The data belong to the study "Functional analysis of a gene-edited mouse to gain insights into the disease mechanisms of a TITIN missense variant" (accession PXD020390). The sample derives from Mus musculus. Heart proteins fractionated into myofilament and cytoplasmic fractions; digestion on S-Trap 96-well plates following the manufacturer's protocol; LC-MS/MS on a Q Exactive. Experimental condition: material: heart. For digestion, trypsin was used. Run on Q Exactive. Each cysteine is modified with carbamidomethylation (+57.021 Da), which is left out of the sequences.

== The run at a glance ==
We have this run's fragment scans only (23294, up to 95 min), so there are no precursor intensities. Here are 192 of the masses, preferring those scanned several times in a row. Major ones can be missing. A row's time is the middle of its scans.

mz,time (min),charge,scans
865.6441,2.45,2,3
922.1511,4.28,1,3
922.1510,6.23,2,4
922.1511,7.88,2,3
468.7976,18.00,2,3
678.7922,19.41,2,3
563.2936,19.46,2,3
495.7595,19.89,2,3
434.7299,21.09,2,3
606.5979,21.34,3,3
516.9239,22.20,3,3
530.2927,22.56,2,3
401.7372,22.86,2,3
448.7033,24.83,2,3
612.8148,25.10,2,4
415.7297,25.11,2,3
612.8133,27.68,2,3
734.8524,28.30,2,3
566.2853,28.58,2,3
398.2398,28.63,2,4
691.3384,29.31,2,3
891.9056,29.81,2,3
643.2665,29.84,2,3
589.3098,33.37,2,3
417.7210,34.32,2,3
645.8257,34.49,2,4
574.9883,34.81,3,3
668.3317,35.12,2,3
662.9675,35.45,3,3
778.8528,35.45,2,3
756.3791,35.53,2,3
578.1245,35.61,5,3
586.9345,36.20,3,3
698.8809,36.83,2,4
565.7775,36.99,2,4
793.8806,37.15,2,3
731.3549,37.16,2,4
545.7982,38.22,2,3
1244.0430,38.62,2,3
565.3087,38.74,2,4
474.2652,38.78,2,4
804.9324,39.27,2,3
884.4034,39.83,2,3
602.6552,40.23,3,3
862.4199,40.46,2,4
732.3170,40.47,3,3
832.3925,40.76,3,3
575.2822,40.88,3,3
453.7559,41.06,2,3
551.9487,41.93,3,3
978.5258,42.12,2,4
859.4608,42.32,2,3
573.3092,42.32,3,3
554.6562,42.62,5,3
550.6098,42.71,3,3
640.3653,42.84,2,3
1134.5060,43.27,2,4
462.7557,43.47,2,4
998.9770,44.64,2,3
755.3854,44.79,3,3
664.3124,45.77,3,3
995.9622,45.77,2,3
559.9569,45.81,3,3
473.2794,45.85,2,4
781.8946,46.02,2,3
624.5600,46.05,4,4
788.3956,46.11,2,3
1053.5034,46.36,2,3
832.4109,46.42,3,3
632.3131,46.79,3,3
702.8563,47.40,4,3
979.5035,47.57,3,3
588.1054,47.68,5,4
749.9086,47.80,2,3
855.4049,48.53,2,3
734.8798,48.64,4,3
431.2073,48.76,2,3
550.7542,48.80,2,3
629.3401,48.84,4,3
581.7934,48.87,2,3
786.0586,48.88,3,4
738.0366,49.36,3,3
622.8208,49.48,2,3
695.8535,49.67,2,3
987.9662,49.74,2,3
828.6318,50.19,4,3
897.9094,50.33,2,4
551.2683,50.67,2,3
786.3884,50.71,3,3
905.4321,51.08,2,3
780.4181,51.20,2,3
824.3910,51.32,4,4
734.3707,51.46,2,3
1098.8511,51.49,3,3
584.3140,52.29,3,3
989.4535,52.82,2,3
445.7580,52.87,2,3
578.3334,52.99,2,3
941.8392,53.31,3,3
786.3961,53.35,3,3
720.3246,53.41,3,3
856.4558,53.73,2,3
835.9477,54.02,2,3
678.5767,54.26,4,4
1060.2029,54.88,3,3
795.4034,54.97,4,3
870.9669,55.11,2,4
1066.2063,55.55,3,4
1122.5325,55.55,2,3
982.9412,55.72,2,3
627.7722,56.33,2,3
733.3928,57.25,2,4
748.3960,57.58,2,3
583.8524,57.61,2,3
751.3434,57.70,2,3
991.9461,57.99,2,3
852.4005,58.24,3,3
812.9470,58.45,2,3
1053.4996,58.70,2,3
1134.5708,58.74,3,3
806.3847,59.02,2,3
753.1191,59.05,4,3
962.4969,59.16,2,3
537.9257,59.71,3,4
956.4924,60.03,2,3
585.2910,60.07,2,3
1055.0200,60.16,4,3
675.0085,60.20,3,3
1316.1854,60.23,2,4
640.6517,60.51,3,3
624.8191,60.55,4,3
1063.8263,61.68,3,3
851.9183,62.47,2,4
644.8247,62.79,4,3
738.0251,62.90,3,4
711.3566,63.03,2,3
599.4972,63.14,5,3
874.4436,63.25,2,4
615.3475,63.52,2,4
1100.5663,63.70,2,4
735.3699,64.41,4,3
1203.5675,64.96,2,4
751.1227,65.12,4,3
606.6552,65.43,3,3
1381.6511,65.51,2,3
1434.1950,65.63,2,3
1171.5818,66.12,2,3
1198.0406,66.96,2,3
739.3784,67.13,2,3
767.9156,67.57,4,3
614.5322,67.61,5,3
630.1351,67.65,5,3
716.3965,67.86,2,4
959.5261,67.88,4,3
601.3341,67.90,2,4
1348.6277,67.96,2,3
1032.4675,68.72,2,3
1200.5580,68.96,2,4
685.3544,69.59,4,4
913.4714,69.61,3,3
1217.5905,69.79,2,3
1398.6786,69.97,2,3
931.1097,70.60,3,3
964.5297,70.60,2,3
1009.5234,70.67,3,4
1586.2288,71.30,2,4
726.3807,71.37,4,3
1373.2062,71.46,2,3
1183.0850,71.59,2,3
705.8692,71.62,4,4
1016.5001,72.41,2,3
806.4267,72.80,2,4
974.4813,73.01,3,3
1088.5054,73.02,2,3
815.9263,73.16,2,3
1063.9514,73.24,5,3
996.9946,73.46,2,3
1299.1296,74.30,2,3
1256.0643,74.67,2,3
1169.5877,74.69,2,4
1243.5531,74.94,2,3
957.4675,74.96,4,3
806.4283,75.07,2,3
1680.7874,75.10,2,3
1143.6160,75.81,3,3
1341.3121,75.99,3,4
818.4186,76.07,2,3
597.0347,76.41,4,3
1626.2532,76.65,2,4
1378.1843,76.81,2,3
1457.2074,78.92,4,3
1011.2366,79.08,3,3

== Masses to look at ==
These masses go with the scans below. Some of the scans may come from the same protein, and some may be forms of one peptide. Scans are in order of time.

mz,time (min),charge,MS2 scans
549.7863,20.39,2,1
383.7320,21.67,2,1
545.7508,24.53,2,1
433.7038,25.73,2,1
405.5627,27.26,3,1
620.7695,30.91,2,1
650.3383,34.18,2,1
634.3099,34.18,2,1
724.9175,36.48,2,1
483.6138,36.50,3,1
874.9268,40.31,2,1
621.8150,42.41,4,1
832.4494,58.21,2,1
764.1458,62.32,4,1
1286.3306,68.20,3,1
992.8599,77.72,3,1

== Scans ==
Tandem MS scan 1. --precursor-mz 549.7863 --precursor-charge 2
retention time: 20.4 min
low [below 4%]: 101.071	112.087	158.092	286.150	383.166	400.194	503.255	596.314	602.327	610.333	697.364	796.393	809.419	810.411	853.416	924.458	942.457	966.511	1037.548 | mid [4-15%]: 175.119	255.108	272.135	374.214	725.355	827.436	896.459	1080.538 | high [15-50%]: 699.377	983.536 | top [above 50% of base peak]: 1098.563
Best hit: DRQPVEAGAR (99%)
From: Obscurin (Obscn, A2AAJ9)
Fragment ions: {"y_1": 175.12, "y_4": 374.21, "y_5": 503.26, "y_6": 602.33, "y_7": 699.38, "y_8": 827.44, "y_9": 983.54, "b_2": 272.14, "b_3": 400.19, "b_5": 596.31, "b_6": 725.36, "b_7": 796.39, "b_8": 853.42, "b_9": 924.46, "y_1-NH3": 158.09, "y_3-NH3": 286.15, "y_8-H2O": 809.42, "y_8-NH3": 810.41, "y_9-NH3": 966.51, "b_2-NH3": 255.11, "b_3-NH3": 383.17, "a_6": 697.36, "a_9": 896.46, "p": 1098.56, "imm(Q)": 101.07, "imm(R-NH3)": 112.09}

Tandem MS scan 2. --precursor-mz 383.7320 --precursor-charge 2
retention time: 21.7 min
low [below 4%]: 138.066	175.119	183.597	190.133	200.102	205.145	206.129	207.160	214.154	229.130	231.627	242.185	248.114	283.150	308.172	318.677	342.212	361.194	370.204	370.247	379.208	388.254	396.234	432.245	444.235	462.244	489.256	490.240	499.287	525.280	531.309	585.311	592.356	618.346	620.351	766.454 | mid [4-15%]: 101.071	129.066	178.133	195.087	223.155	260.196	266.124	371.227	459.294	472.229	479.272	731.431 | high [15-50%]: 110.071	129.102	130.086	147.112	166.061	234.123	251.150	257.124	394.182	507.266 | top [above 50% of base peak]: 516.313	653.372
Best hit: LHGAQLK (99%)
From: Obscurin (Obscn, A2AAJ9)
Fragment ions: {"y_1": 147.11, "y_2": 260.20, "y_3": 388.25, "y_4": 459.29, "y_5": 516.31, "y_6": 653.37, "b_2": 251.15, "b_3": 308.17, "b_4": 379.21, "b_5": 507.27, "b_6": 620.35, "y_1-H2O": 129.10, "y_1-NH3": 130.09, "y_2-H2O": 242.19, "y_3-NH3": 371.23, "y_5-NH3": 499.29, "y_6-NH3++": 318.68, "b_4-H2O": 361.19, "b_5-H2O": 489.26, "b_5-NH3": 490.24, "a_2": 223.16, "a_5": 479.27, "a_6": 592.36, "p": 766.45, "int(GA)": 129.07, "int(HG)": 195.09, "int(AQ)": 200.10, "int(GAQ)": 257.12, "int(HGA)": 266.12, "int(HGAQ)": 394.18, "imm(Q)": 101.07, "imm(H)": 110.07}

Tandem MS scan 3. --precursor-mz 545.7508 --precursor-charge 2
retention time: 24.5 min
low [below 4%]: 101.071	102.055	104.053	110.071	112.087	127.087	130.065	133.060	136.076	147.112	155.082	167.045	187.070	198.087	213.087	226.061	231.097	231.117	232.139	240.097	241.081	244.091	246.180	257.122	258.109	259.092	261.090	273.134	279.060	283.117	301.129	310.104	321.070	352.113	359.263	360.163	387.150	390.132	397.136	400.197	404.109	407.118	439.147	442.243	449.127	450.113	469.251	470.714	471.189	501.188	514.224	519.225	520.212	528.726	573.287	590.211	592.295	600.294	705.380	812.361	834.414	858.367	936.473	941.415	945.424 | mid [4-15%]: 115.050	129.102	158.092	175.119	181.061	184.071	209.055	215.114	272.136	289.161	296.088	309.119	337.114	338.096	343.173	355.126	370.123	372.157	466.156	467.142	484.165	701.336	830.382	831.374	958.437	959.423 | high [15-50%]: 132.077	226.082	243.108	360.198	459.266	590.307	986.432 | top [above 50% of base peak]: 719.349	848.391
Best hit: NQEEMVAGGR (99%)
From: Obscurin (Obscn, A2AAJ9)
Fragment ions: {"y_1": 175.12, "y_2": 232.14, "y_3": 289.16, "y_4": 360.20, "y_5": 459.27, "y_6": 590.31, "y_7": 719.35, "y_8": 848.39, "b_2": 243.11, "b_4": 501.19, "y_1-NH3": 158.09, "y_3-NH3": 272.14, "y_4-NH3": 343.17, "y_5-NH3": 442.24, "y_7-H2O": 701.34, "y_8-H2O": 830.38, "y_9-H2O": 958.44, "y_9-NH3": 959.42, "b_2-NH3": 226.08, "b_3-NH3": 355.13, "b_4-NH3": 484.17, "a_2": 215.11, "int(GG)": 115.05, "int(EE-CO)": 231.10, "int(MV)": 231.12, "int(QE-H2O)": 240.10, "int(EE-H2O)": 241.08, "int(QE)": 258.11, "int(EE)": 259.09, "int(EM)": 261.09, "int(QEE)": 387.15, "int(EEM)": 390.13, "imm(Q)": 101.07, "imm(E)": 102.06, "imm(M)": 104.05, "imm(R-NH3)": 112.09}

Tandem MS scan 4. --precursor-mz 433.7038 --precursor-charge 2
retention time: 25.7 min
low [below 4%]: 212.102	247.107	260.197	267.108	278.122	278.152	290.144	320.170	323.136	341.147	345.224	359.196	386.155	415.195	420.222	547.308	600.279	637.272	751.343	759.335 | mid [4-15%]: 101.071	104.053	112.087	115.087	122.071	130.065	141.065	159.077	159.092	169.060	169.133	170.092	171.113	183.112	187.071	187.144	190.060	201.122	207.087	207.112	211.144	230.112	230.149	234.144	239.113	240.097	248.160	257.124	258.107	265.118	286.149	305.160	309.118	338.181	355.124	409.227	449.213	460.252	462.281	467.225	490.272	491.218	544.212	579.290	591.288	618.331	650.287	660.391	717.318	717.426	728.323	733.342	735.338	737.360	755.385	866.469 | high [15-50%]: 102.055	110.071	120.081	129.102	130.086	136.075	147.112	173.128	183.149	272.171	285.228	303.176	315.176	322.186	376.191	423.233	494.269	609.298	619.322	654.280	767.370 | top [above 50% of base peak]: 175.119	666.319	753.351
Best hit: EGADATFR (99%)
From: Obscurin (Obscn, A2AAJ9)
Fragment ions: {"y_1": 175.12, "y_2": 322.19, "y_3": 423.23, "y_4": 494.27, "y_5": 609.30, "y_7": 737.36, "b_2": 187.07, "b_3": 258.11, "y_2-NH3": 305.16, "y_5-H2O": 591.29, "b_2-H2O": 169.06, "b_3-H2O": 240.10, "b_4-H2O": 355.12, "a_1": 102.06, "a_2": 159.08, "a_3": 230.11, "imm(R-NH3)": 112.09, "imm(F)": 120.08}

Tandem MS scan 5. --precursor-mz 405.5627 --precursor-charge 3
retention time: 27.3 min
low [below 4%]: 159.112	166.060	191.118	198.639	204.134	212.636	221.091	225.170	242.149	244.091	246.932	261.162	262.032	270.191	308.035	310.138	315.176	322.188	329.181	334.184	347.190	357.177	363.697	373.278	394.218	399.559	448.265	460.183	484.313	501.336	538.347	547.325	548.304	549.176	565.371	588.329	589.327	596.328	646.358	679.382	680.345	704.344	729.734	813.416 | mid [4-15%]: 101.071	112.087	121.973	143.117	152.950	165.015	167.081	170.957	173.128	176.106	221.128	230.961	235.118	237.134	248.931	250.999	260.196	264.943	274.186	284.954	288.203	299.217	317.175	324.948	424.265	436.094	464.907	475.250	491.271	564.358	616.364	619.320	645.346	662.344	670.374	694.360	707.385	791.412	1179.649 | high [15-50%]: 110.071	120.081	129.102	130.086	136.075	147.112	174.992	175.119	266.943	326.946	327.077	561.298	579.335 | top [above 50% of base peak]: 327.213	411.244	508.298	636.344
Best hit: RLGPPDAPHVR (99%)
From: Obscurin (Obscn, A2AAJ9)
Fragment ions: {"y_1": 175.12, "y_2": 274.19, "y_3": 411.24, "y_4": 508.30, "y_5": 579.34, "y_6": 694.36, "y_7": 791.41, "b_2": 270.19, "b_3": 327.21, "b_4": 424.27, "b_4++": 212.64, "b_5++": 261.16, "b_6": 636.34, "b_7": 707.39, "y_3-NH3": 394.22, "y_4-NH3": 491.27, "b_6-NH3": 619.32, "a_3": 299.22, "a_7": 679.38, "p-H2O+++": 399.56, "int(PH)": 235.12, "int(HV)": 237.13, "int(PPD)": 310.14, "int(PHV)": 334.18, "imm(H)": 110.07, "imm(R-NH3)": 112.09}

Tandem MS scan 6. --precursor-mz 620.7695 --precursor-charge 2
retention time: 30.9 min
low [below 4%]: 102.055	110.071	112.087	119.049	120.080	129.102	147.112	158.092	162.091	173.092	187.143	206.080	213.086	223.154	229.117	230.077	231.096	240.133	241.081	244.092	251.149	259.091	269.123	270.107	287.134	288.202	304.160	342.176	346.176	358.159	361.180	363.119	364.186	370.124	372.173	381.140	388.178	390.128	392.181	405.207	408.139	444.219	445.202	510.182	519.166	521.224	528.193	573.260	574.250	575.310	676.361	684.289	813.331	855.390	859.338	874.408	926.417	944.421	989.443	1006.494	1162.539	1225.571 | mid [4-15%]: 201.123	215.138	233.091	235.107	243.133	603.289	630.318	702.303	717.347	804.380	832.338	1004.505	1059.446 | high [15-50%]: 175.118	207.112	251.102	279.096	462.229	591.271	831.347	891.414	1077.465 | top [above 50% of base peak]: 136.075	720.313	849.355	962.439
Best hit: YDIEEEGTER (99%)
From: Obscurin (Obscn, A2AAJ9)
Fragment ions: {"y_1": 175.12, "y_2": 304.16, "y_3": 405.21, "y_4": 462.23, "y_5": 591.27, "y_6": 720.31, "y_7": 849.36, "y_8": 962.44, "y_9": 1077.47, "b_2": 279.10, "b_3": 392.18, "b_4": 521.22, "y_1-NH3": 158.09, "y_2-NH3": 287.13, "y_3-NH3": 388.18, "y_4-H2O": 444.22, "y_4-NH3": 445.20, "y_5-H2O": 573.26, "y_5-NH3": 574.25, "y_6-H2O": 702.30, "y_7-H2O": 831.35, "y_8-H2O": 944.42, "y_9-H2O": 1059.45, "a_2": 251.10, "a_3": 364.19, "int(DI-CO)": 201.12, "int(TE-H2O)": 213.09, "int(IE-CO)": 215.14, "int(DI)": 229.12, "int(TE)": 231.10, "int(EE-H2O)": 241.08, "int(IE)": 243.13, "int(EE)": 259.09, "int(DIE)": 358.16, "int(IEE)": 372.17, "imm(E)": 102.06, "imm(R-NH3)": 112.09, "imm(Y)": 136.08}
Likely co-fragmented peptide: SFISSSPSSPSR [z=2] - b_2 235.11, y_6 630.32, y_7 717.35, y_8 804.38, y_9 891.41

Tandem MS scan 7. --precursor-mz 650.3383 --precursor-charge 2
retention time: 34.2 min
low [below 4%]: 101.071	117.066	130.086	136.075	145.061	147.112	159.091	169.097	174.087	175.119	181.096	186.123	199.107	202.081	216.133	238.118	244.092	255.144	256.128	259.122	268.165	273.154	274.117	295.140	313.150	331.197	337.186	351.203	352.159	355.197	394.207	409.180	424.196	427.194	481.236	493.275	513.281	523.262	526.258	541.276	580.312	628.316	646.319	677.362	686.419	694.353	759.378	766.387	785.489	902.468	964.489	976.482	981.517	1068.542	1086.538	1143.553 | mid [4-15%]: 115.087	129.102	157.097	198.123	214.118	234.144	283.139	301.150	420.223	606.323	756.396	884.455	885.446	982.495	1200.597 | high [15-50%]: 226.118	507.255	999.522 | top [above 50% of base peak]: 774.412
Best hit: VGGSPQPAVSWSK (99%)
From: Obscurin (Obscn, A2AAJ9)
Fragment ions: {"y_1": 147.11, "y_2": 234.14, "y_3": 420.22, "y_4": 507.26, "y_5": 606.32, "y_6": 677.36, "y_7": 774.41, "y_8": 902.47, "y_9": 999.52, "y_12": 1200.60, "b_2": 157.10, "b_3": 214.12, "b_4": 301.15, "b_6": 526.26, "b_8": 694.35, "y_1-NH3": 130.09, "y_2-H2O": 216.13, "y_7-H2O": 756.40, "y_8-H2O": 884.46, "y_8-NH3": 885.45, "y_9-H2O": 981.52, "y_9-NH3": 982.50, "y_10-H2O": 1068.54, "b_4-H2O": 283.14, "a_2": 129.10, "a_3": 186.12, "a_4": 273.15, "int(GS-CO)": 117.07, "int(GS)": 145.06, "int(PA)": 169.10, "int(PQ-CO)": 198.12, "int(GGS)": 202.08, "int(PQ)": 226.12, "int(PAV)": 268.17, "int(SW)": 274.12, "int(SPQ-H2O)": 295.14, "int(SPQ)": 313.15, "int(PAVS)": 355.20, "int(PQPA)": 394.21, "int(PQPAV)": 493.28, "int(PAVSW)": 541.28, "imm(Q)": 101.07, "imm(W)": 159.09}

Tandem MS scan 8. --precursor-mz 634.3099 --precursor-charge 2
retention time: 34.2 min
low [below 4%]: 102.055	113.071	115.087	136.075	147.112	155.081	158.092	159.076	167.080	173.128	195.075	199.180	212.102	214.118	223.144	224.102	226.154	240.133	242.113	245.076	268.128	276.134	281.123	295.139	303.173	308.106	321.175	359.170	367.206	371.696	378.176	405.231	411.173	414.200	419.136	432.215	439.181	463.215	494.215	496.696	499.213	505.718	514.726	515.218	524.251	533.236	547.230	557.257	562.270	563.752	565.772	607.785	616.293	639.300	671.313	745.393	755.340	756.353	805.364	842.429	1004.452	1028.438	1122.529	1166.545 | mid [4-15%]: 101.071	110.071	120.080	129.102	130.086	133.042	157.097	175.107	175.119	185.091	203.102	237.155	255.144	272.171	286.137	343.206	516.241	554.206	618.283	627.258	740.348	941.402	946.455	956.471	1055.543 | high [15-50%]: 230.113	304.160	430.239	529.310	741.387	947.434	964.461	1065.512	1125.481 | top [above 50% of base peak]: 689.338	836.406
Best hit: TTTQFCVSAPR (99%)
From: Obscurin (Obscn, A2AAJ9)
Fragment ions: {"y_1": 175.12, "y_2": 272.17, "y_3": 343.21, "y_4": 430.24, "y_5": 529.31, "y_6": 689.34, "y_7": 836.41, "y_8": 964.46, "y_9": 1065.51, "y_10": 1166.55, "b_2": 203.10, "y_1-NH3": 158.09, "y_2-NH3": 255.14, "y_8-H2O": 946.46, "y_8-NH3": 947.43, "y_9-H2O++": 524.25, "b_2-H2O": 185.09, "b_3-H2O": 286.14, "b_4-H2O": 414.20, "a_2": 175.11, "int(SA)": 159.08, "int(TQ-H2O)": 212.10, "int(TQ)": 230.11, "int(QF)": 276.13, "int(FC)": 308.11, "imm(Q)": 101.07, "imm(F)": 120.08, "imm(C(cam))": 133.04}

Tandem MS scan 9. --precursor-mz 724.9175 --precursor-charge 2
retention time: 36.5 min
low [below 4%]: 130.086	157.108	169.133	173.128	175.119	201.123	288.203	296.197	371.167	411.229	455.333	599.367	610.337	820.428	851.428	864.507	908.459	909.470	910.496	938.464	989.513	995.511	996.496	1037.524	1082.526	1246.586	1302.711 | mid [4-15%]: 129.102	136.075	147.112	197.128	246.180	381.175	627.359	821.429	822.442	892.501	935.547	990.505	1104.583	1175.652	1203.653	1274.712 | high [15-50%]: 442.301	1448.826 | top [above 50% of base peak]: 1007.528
Best hit: RPPLYPPADPVVK (99%)
From: Obscurin (Obscn, A2AAJ9)
Fragment ions: {"y_1": 147.11, "y_2": 246.18, "y_4": 442.30, "b_5": 627.36, "b_8": 892.50, "b_9": 1007.53, "b_10": 1104.58, "b_11": 1203.65, "b_12": 1302.71, "y_1-H2O": 129.10, "y_1-NH3": 130.09, "y_12-H2O": 1274.71, "b_5-NH3": 610.34, "b_9-H2O": 989.51, "b_9-NH3": 990.51, "a_5": 599.37, "a_8": 864.51, "a_11": 1175.65, "p": 1448.83, "int(PV-CO)": 169.13, "int(PV)": 197.13, "int(PVV)": 296.20, "int(PPAD)": 381.18, "imm(Y)": 136.08}

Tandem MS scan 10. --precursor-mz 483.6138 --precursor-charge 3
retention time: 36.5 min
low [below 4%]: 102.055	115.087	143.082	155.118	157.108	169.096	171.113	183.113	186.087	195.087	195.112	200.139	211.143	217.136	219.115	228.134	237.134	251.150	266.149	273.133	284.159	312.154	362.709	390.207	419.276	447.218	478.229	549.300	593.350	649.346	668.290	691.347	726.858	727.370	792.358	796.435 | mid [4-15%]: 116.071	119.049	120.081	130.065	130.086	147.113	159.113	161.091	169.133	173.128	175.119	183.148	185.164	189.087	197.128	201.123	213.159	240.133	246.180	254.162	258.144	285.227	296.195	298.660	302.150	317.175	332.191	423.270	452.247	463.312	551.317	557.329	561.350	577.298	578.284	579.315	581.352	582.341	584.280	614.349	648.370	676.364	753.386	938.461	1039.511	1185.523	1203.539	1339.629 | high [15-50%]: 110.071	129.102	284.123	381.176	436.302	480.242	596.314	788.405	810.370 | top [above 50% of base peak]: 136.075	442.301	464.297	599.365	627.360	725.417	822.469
Same neutral mass as scan 9, at another charge and at about the same time. The peaks in common include scan 9's b_5, y_1, y_2 and y_4.
Best hit: RPPLYPPADPVVK (99%)
From: Obscurin (Obscn, A2AAJ9)
Fragment ions: {"y_1": 147.11, "y_2": 246.18, "y_3++": 173.13, "y_4": 442.30, "y_5": 557.33, "y_7": 725.42, "y_8": 822.47, "b_2": 254.16, "b_4": 464.30, "b_5": 627.36, "b_6++": 362.71, "y_1-H2O": 129.10, "y_1-NH3": 130.09, "b_2-NH3": 237.13, "a_4": 436.30, "a_5": 599.37, "int(PA)": 169.10, "int(PV-CO)": 169.13, "int(PL-CO)": 183.15, "int(PP)": 195.11, "int(PV)": 197.13, "int(PL)": 211.14, "int(PPA)": 266.15, "int(PAD)": 284.12, "int(PVV)": 296.20, "int(DPV)": 312.15, "int(PPAD)": 381.18, "int(PPADP)": 478.23, "int(PADPV)": 480.24, "int(PPADPV)": 577.30, "int(PADPVV)": 579.32, "imm(Y)": 136.08}

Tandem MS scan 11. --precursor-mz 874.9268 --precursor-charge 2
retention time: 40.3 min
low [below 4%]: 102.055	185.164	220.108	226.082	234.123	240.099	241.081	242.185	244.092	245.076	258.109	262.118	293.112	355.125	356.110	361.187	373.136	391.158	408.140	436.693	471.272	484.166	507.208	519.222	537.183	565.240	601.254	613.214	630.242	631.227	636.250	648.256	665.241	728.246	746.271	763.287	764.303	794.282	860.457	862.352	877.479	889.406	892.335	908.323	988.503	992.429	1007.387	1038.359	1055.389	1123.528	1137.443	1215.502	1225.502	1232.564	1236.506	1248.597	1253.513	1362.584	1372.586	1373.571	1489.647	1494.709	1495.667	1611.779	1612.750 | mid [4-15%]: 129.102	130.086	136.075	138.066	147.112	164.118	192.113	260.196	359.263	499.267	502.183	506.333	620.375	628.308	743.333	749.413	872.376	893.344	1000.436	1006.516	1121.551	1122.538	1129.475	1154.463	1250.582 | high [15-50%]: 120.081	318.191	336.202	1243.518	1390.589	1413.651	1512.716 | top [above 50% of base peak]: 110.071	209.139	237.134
Best hit: HVVYEDEQENFVLK (99%)
From: Obscurin (Obscn, A2AAJ9)
Fragment ions: {"y_1": 147.11, "y_2": 260.20, "y_3": 359.26, "y_4": 506.33, "y_5": 620.38, "y_6": 749.41, "y_7": 877.48, "y_8": 1006.52, "y_9": 1121.55, "y_10": 1250.58, "y_11": 1413.65, "y_12": 1512.72, "y_13": 1611.78, "b_2": 237.13, "b_3": 336.20, "b_4": 499.27, "b_5": 628.31, "b_6": 743.33, "b_7": 872.38, "b_7++": 436.69, "b_8": 1000.44, "b_9": 1129.48, "b_9++": 565.24, "b_10": 1243.52, "b_11": 1390.59, "b_12": 1489.65, "y_1-H2O": 129.10, "y_1-NH3": 130.09, "y_2-H2O": 242.19, "y_7-NH3": 860.46, "y_8-H2O": 988.50, "y_10-H2O": 1232.56, "y_12-H2O": 1494.71, "b_3-H2O": 318.19, "b_10-H2O": 1225.50, "b_11-H2O": 1372.59, "b_11-NH3": 1373.57, "a_2": 209.14, "a_4": 471.27, "a_11": 1362.58, "int(EN-H2O)": 226.08, "int(NF-CO)": 234.12, "int(EQ-H2O)": 240.10, "int(EN)": 244.09, "int(ED)": 245.08, "int(EQ)": 258.11, "int(NF)": 262.12, "int(YE)": 293.11, "int(DEQ-H2O)": 355.13, "int(NFV)": 361.19, "int(DEQ)": 373.14, "int(ENF)": 391.16, "int(YED)": 408.14, "int(VYED)": 507.21, "int(YEDE)": 537.18, "imm(E)": 102.06, "imm(H)": 110.07, "imm(F)": 120.08, "imm(Y)": 136.08}

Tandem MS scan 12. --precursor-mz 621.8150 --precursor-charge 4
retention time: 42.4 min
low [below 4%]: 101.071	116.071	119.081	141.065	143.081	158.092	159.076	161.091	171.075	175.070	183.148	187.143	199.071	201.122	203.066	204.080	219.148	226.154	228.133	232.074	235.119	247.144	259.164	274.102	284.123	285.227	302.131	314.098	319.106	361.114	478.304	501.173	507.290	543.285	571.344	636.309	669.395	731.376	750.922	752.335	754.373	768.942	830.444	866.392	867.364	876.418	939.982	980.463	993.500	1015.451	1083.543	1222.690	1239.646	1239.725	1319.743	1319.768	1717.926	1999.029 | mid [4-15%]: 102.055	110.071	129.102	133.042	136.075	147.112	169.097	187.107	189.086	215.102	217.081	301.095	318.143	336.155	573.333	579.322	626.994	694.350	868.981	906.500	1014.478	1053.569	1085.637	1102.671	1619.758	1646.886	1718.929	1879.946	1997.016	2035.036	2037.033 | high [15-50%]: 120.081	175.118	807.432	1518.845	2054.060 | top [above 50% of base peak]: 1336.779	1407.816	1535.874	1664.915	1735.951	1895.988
Best hit: VDSEGTCAEQAPHFLLRPTSIR (99%)
From: Obscurin (Obscn, A2AAJ9)
Fragment ions: {"y_1": 175.12, "y_5": 573.33, "y_8++": 478.30, "y_9": 1102.67, "y_10": 1239.73, "y_11": 1336.78, "y_12": 1407.82, "y_13": 1535.87, "y_14": 1664.92, "y_15": 1735.95, "y_15+++": 579.32, "y_16": 1895.99, "y_17": 1997.02, "y_18": 2054.06, "b_2": 215.10, "b_3": 302.13, "y_1-NH3": 158.09, "y_9-NH3": 1085.64, "y_10-NH3": 1222.69, "y_13-NH3": 1518.85, "y_15-NH3": 1718.93, "y_16-NH3++": 939.98, "y_18-NH3": 2037.03, "y_19-NH3++": 1083.54, "b_3-H2O": 284.12, "a_2": 187.11, "int(GT-H2O)": 141.07, "int(GT)": 159.08, "int(TS-CO)": 161.09, "int(AP)": 169.10, "int(TS-H2O)": 171.08, "int(DS-CO)": 175.07, "int(TS)": 189.09, "int(SE-H2O)": 199.07, "int(SI)": 201.12, "int(DS)": 203.07, "int(CA-CO)": 204.08, "int(SE)": 217.08, "int(CA)": 232.07, "int(PH)": 235.12, "int(SEG)": 274.10, "int(GTC-H2O)": 301.10, "int(GTC)": 319.11, "int(CAE)": 361.11, "imm(Q)": 101.07, "imm(E)": 102.06, "imm(H)": 110.07, "imm(F)": 120.08, "imm(C(cam))": 133.04}

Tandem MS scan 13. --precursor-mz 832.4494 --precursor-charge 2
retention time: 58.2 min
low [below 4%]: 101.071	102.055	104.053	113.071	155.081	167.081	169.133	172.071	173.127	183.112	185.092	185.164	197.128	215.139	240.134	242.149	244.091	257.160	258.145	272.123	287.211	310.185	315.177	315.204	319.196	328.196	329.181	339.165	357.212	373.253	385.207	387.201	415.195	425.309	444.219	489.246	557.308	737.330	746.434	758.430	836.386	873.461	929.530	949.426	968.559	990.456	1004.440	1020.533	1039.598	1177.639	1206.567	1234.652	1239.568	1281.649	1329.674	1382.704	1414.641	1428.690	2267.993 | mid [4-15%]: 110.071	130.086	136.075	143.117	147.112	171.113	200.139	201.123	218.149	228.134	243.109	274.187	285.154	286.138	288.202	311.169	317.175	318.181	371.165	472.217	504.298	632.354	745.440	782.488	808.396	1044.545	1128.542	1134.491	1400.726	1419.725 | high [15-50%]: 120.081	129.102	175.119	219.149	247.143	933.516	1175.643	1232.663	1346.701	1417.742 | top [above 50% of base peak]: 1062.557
Best hit: FVANGIETSIQMVVR (99%)
From: Obscurin (Obscn, A2AAJ9)
Fragment ions: {"y_1": 175.12, "y_2": 274.19, "y_3": 373.25, "y_4": 504.30, "y_5": 632.35, "y_6": 745.44, "y_8": 933.52, "y_9": 1062.56, "y_10": 1175.64, "y_11": 1232.66, "y_12": 1346.70, "y_13": 1417.74, "b_2": 247.14, "b_3": 318.18, "b_5": 489.25, "y_2-NH3": 257.16, "y_9-H2O": 1044.55, "y_12-NH3": 1329.67, "y_13-NH3": 1400.73, "b_4-NH3": 415.20, "b_5-NH3": 472.22, "a_2": 219.15, "int(VA-CO)": 143.12, "int(VA)": 171.11, "int(NG)": 172.07, "int(SI-CO)": 173.13, "int(SI-H2O)": 183.11, "int(SI)": 201.12, "int(IQ)": 242.15, "int(ANG)": 243.11, "int(VAN)": 285.15, "int(SIQ-H2O)": 311.17, "int(SIQ)": 329.18, "imm(Q)": 101.07, "imm(E)": 102.06, "imm(M)": 104.05, "imm(F)": 120.08}

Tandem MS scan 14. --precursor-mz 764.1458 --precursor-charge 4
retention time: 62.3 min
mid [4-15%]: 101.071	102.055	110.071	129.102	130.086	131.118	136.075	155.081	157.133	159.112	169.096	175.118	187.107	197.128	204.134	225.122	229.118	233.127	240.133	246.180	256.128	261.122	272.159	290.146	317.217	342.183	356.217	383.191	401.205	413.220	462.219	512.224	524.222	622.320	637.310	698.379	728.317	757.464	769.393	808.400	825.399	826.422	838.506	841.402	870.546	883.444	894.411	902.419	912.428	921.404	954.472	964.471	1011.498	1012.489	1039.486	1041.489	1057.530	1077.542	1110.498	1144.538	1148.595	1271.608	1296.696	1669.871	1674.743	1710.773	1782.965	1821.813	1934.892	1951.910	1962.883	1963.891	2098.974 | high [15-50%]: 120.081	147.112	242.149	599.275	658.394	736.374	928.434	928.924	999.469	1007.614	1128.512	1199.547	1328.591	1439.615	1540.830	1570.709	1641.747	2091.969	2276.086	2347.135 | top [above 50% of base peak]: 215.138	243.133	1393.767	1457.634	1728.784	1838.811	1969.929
Best hit: VSAINHFGQGPYLEFPGTMHLVPMLAVK (99%)
From: Obscurin (Obscn, A2AAJ9)
Fragment ions: {"y_1": 147.11, "y_2": 246.18, "y_3": 317.22, "y_3++": 159.11, "y_6": 658.39, "y_7": 757.46, "y_8": 870.55, "y_9": 1007.61, "y_12": 1296.70, "y_13": 1393.77, "y_14": 1540.83, "y_15": 1669.87, "y_16": 1782.97, "b_2": 187.11, "b_6": 622.32, "b_7": 769.39, "b_8": 826.42, "b_9": 954.47, "b_10": 1011.50, "b_12": 1271.61, "y_1-H2O": 129.10, "y_1-NH3": 130.09, "b_2-H2O": 169.10, "b_3-H2O": 240.13, "b_8-H2O": 808.40, "int(PGT)": 256.13, "int(SAI)": 272.16, "int(PML)": 342.18, "int(PMLA)": 413.22, "int(PGTMHL)": 637.31, "imm(Q)": 101.07, "imm(E)": 102.06, "imm(H)": 110.07, "imm(F)": 120.08, "imm(Y)": 136.08}

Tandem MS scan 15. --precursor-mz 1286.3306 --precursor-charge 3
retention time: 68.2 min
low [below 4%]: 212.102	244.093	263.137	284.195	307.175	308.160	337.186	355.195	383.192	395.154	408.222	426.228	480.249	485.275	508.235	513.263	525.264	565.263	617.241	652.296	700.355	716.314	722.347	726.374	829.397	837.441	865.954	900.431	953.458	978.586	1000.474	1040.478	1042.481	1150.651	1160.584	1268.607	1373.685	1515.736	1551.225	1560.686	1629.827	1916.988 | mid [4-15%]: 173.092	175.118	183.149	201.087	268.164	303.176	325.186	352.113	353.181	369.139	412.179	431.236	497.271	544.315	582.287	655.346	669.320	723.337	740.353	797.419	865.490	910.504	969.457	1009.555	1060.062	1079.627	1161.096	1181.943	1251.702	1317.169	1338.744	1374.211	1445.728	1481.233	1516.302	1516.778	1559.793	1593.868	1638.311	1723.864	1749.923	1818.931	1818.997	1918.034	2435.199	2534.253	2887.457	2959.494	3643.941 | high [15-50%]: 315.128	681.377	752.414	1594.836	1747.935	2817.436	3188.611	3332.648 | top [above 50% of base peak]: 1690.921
Best hit: AENPLGSASAAAALVVDSDAEVAGPPGTSTATLLAHLQQR (99%)
From: Obscurin (Obscn, A2AAJ9)
Fragment ions: {"y_1": 175.12, "y_2": 303.18, "y_3": 431.24, "y_4": 544.32, "y_5": 681.38, "y_6": 752.41, "y_7": 865.49, "y_8": 978.59, "y_9": 1079.63, "y_10": 1150.65, "y_11": 1251.70, "y_12": 1338.74, "y_15": 1593.87, "y_15++": 797.42, "y_16": 1690.92, "y_17": 1747.94, "y_18": 1819.00, "y_19": 1918.03, "y_23++": 1160.58, "y_24": 2435.20, "y_25": 2534.25, "y_26++": 1317.17, "y_28": 2817.44, "y_30": 2959.49, "y_33": 3188.61, "y_33++": 1594.84, "y_34++": 1638.31, "y_35": 3332.65, "b_2": 201.09, "b_3": 315.13, "b_4": 412.18, "b_5": 525.26, "b_6": 582.29, "b_7": 669.32, "b_8": 740.35, "b_11": 969.46, "b_12": 1040.48, "y_16-NH3++": 837.44, "y_17-NH3++": 865.95, "y_34-NH3++": 1629.83, "b_4-NH3": 395.15, "b_5-NH3": 508.24, "b_6-NH3": 565.26, "b_7-NH3": 652.30, "b_8-H2O": 722.35, "b_8-NH3": 723.34, "a_2": 173.09, "a_5": 497.27, "int(NP)": 212.10, "int(EN)": 244.09, "int(PLG)": 268.16, "int(ALV)": 284.20, "int(NPL)": 325.19, "int(PPGT)": 353.18, "int(PLGS)": 355.20, "int(PLGSAS)": 513.26}

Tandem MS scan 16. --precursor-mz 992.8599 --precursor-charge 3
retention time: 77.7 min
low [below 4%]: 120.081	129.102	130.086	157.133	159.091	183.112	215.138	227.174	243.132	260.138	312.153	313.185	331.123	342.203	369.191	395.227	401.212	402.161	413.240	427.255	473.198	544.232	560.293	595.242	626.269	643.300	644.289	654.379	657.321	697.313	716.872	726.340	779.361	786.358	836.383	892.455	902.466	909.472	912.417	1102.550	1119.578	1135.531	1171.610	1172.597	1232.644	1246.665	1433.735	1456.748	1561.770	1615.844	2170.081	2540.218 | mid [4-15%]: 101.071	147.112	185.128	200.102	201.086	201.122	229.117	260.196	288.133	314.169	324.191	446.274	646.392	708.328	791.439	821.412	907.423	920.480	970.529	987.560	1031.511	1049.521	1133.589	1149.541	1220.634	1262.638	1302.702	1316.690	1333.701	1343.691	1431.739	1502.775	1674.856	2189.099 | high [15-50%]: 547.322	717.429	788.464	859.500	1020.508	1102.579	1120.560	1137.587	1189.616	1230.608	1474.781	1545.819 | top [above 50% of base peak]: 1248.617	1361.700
Best hit: EVLAQLHEEAQLLAELSDQAAAVTWLK (99%)
From: Obscurin (Obscn, A2AAJ9)
Fragment ions: {"y_1": 147.11, "y_2": 260.20, "y_3": 446.27, "y_4": 547.32, "y_5": 646.39, "y_6": 717.43, "y_7": 788.46, "y_8": 859.50, "y_9": 987.56, "y_10": 1102.58, "y_11": 1189.62, "y_12": 1302.70, "y_13": 1431.74, "y_14": 1502.78, "b_2": 229.12, "b_3": 342.20, "b_4": 413.24, "b_6": 654.38, "b_7": 791.44, "b_8": 920.48, "b_9": 1049.52, "b_10": 1120.56, "b_11": 1248.62, "b_12": 1361.70, "b_13": 1474.78, "b_14": 1545.82, "b_15": 1674.86, "b_20": 2189.10, "y_1-H2O": 129.10, "y_1-NH3": 130.09, "y_9-NH3": 970.53, "y_11-H2O": 1171.61, "y_11-NH3": 1172.60, "b_3-H2O": 324.19, "b_4-H2O": 395.23, "b_8-H2O": 902.47, "b_9-H2O": 1031.51, "b_10-H2O": 1102.55, "b_11-H2O": 1230.61, "b_12-H2O": 1343.69, "a_2": 201.12, "a_12": 1333.70, "int(LA-CO)": 157.13, "int(LA)": 185.13, "int(AQ)": 200.10, "int(EA)": 201.09, "int(EL-CO)": 215.14, "int(LL)": 227.17, "int(EL)": 243.13, "int(TW-CO)": 260.14, "int(TW)": 288.13, "int(LAQ)": 313.19, "int(LAE)": 314.17, "int(SDQ)": 331.12, "int(SDQA)": 402.16, "int(LLAE)": 427.26, "imm(Q)": 101.07, "imm(W)": 159.09}

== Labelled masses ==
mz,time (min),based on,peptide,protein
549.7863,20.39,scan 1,DRQPVEAGAR,Obscn
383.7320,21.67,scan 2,LHGAQLK,Obscn
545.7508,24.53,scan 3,NQEEMVAGGR,Obscn
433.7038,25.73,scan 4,EGADATFR,Obscn
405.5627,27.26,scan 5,RLGPPDAPHVR,Obscn
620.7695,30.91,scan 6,YDIEEEGTER,Obscn
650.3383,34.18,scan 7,VGGSPQPAVSWSK,Obscn
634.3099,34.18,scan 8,TTTQFCVSAPR,Obscn
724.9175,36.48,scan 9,RPPLYPPADPVVK,Obscn
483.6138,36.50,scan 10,RPPLYPPADPVVK,Obscn
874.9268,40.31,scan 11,HVVYEDEQENFVLK,Obscn
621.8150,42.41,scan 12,VDSEGTCAEQAPHFLLRPTSIR,Obscn
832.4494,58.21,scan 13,FVANGIETSIQMVVR,Obscn
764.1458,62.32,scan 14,VSAINHFGQGPYLEFPGTMHLVPMLAVK,Obscn
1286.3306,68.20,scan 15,AENPLGSASAAAALVVDSDAEVAGPPGTSTATLLAHLQQR,Obscn
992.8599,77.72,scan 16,EVLAQLHEEAQLLAELSDQAAAVTWLK,Obscn

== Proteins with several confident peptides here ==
- Scans 1, 2, 3, 4, 5, 6, 7, 8, 9, 10, 11, 12, 13, 14, 15 and 16: 15 peptides of Obscurin (Obscn, A2AAJ9). These scans cover residues 45-54, 98-119, 122-129, 132-144, 148-158, 185-224, 282-295, 376-385, 454-463, 497-520, 587-614, 675-696 and 713-739 of its 8886 residues.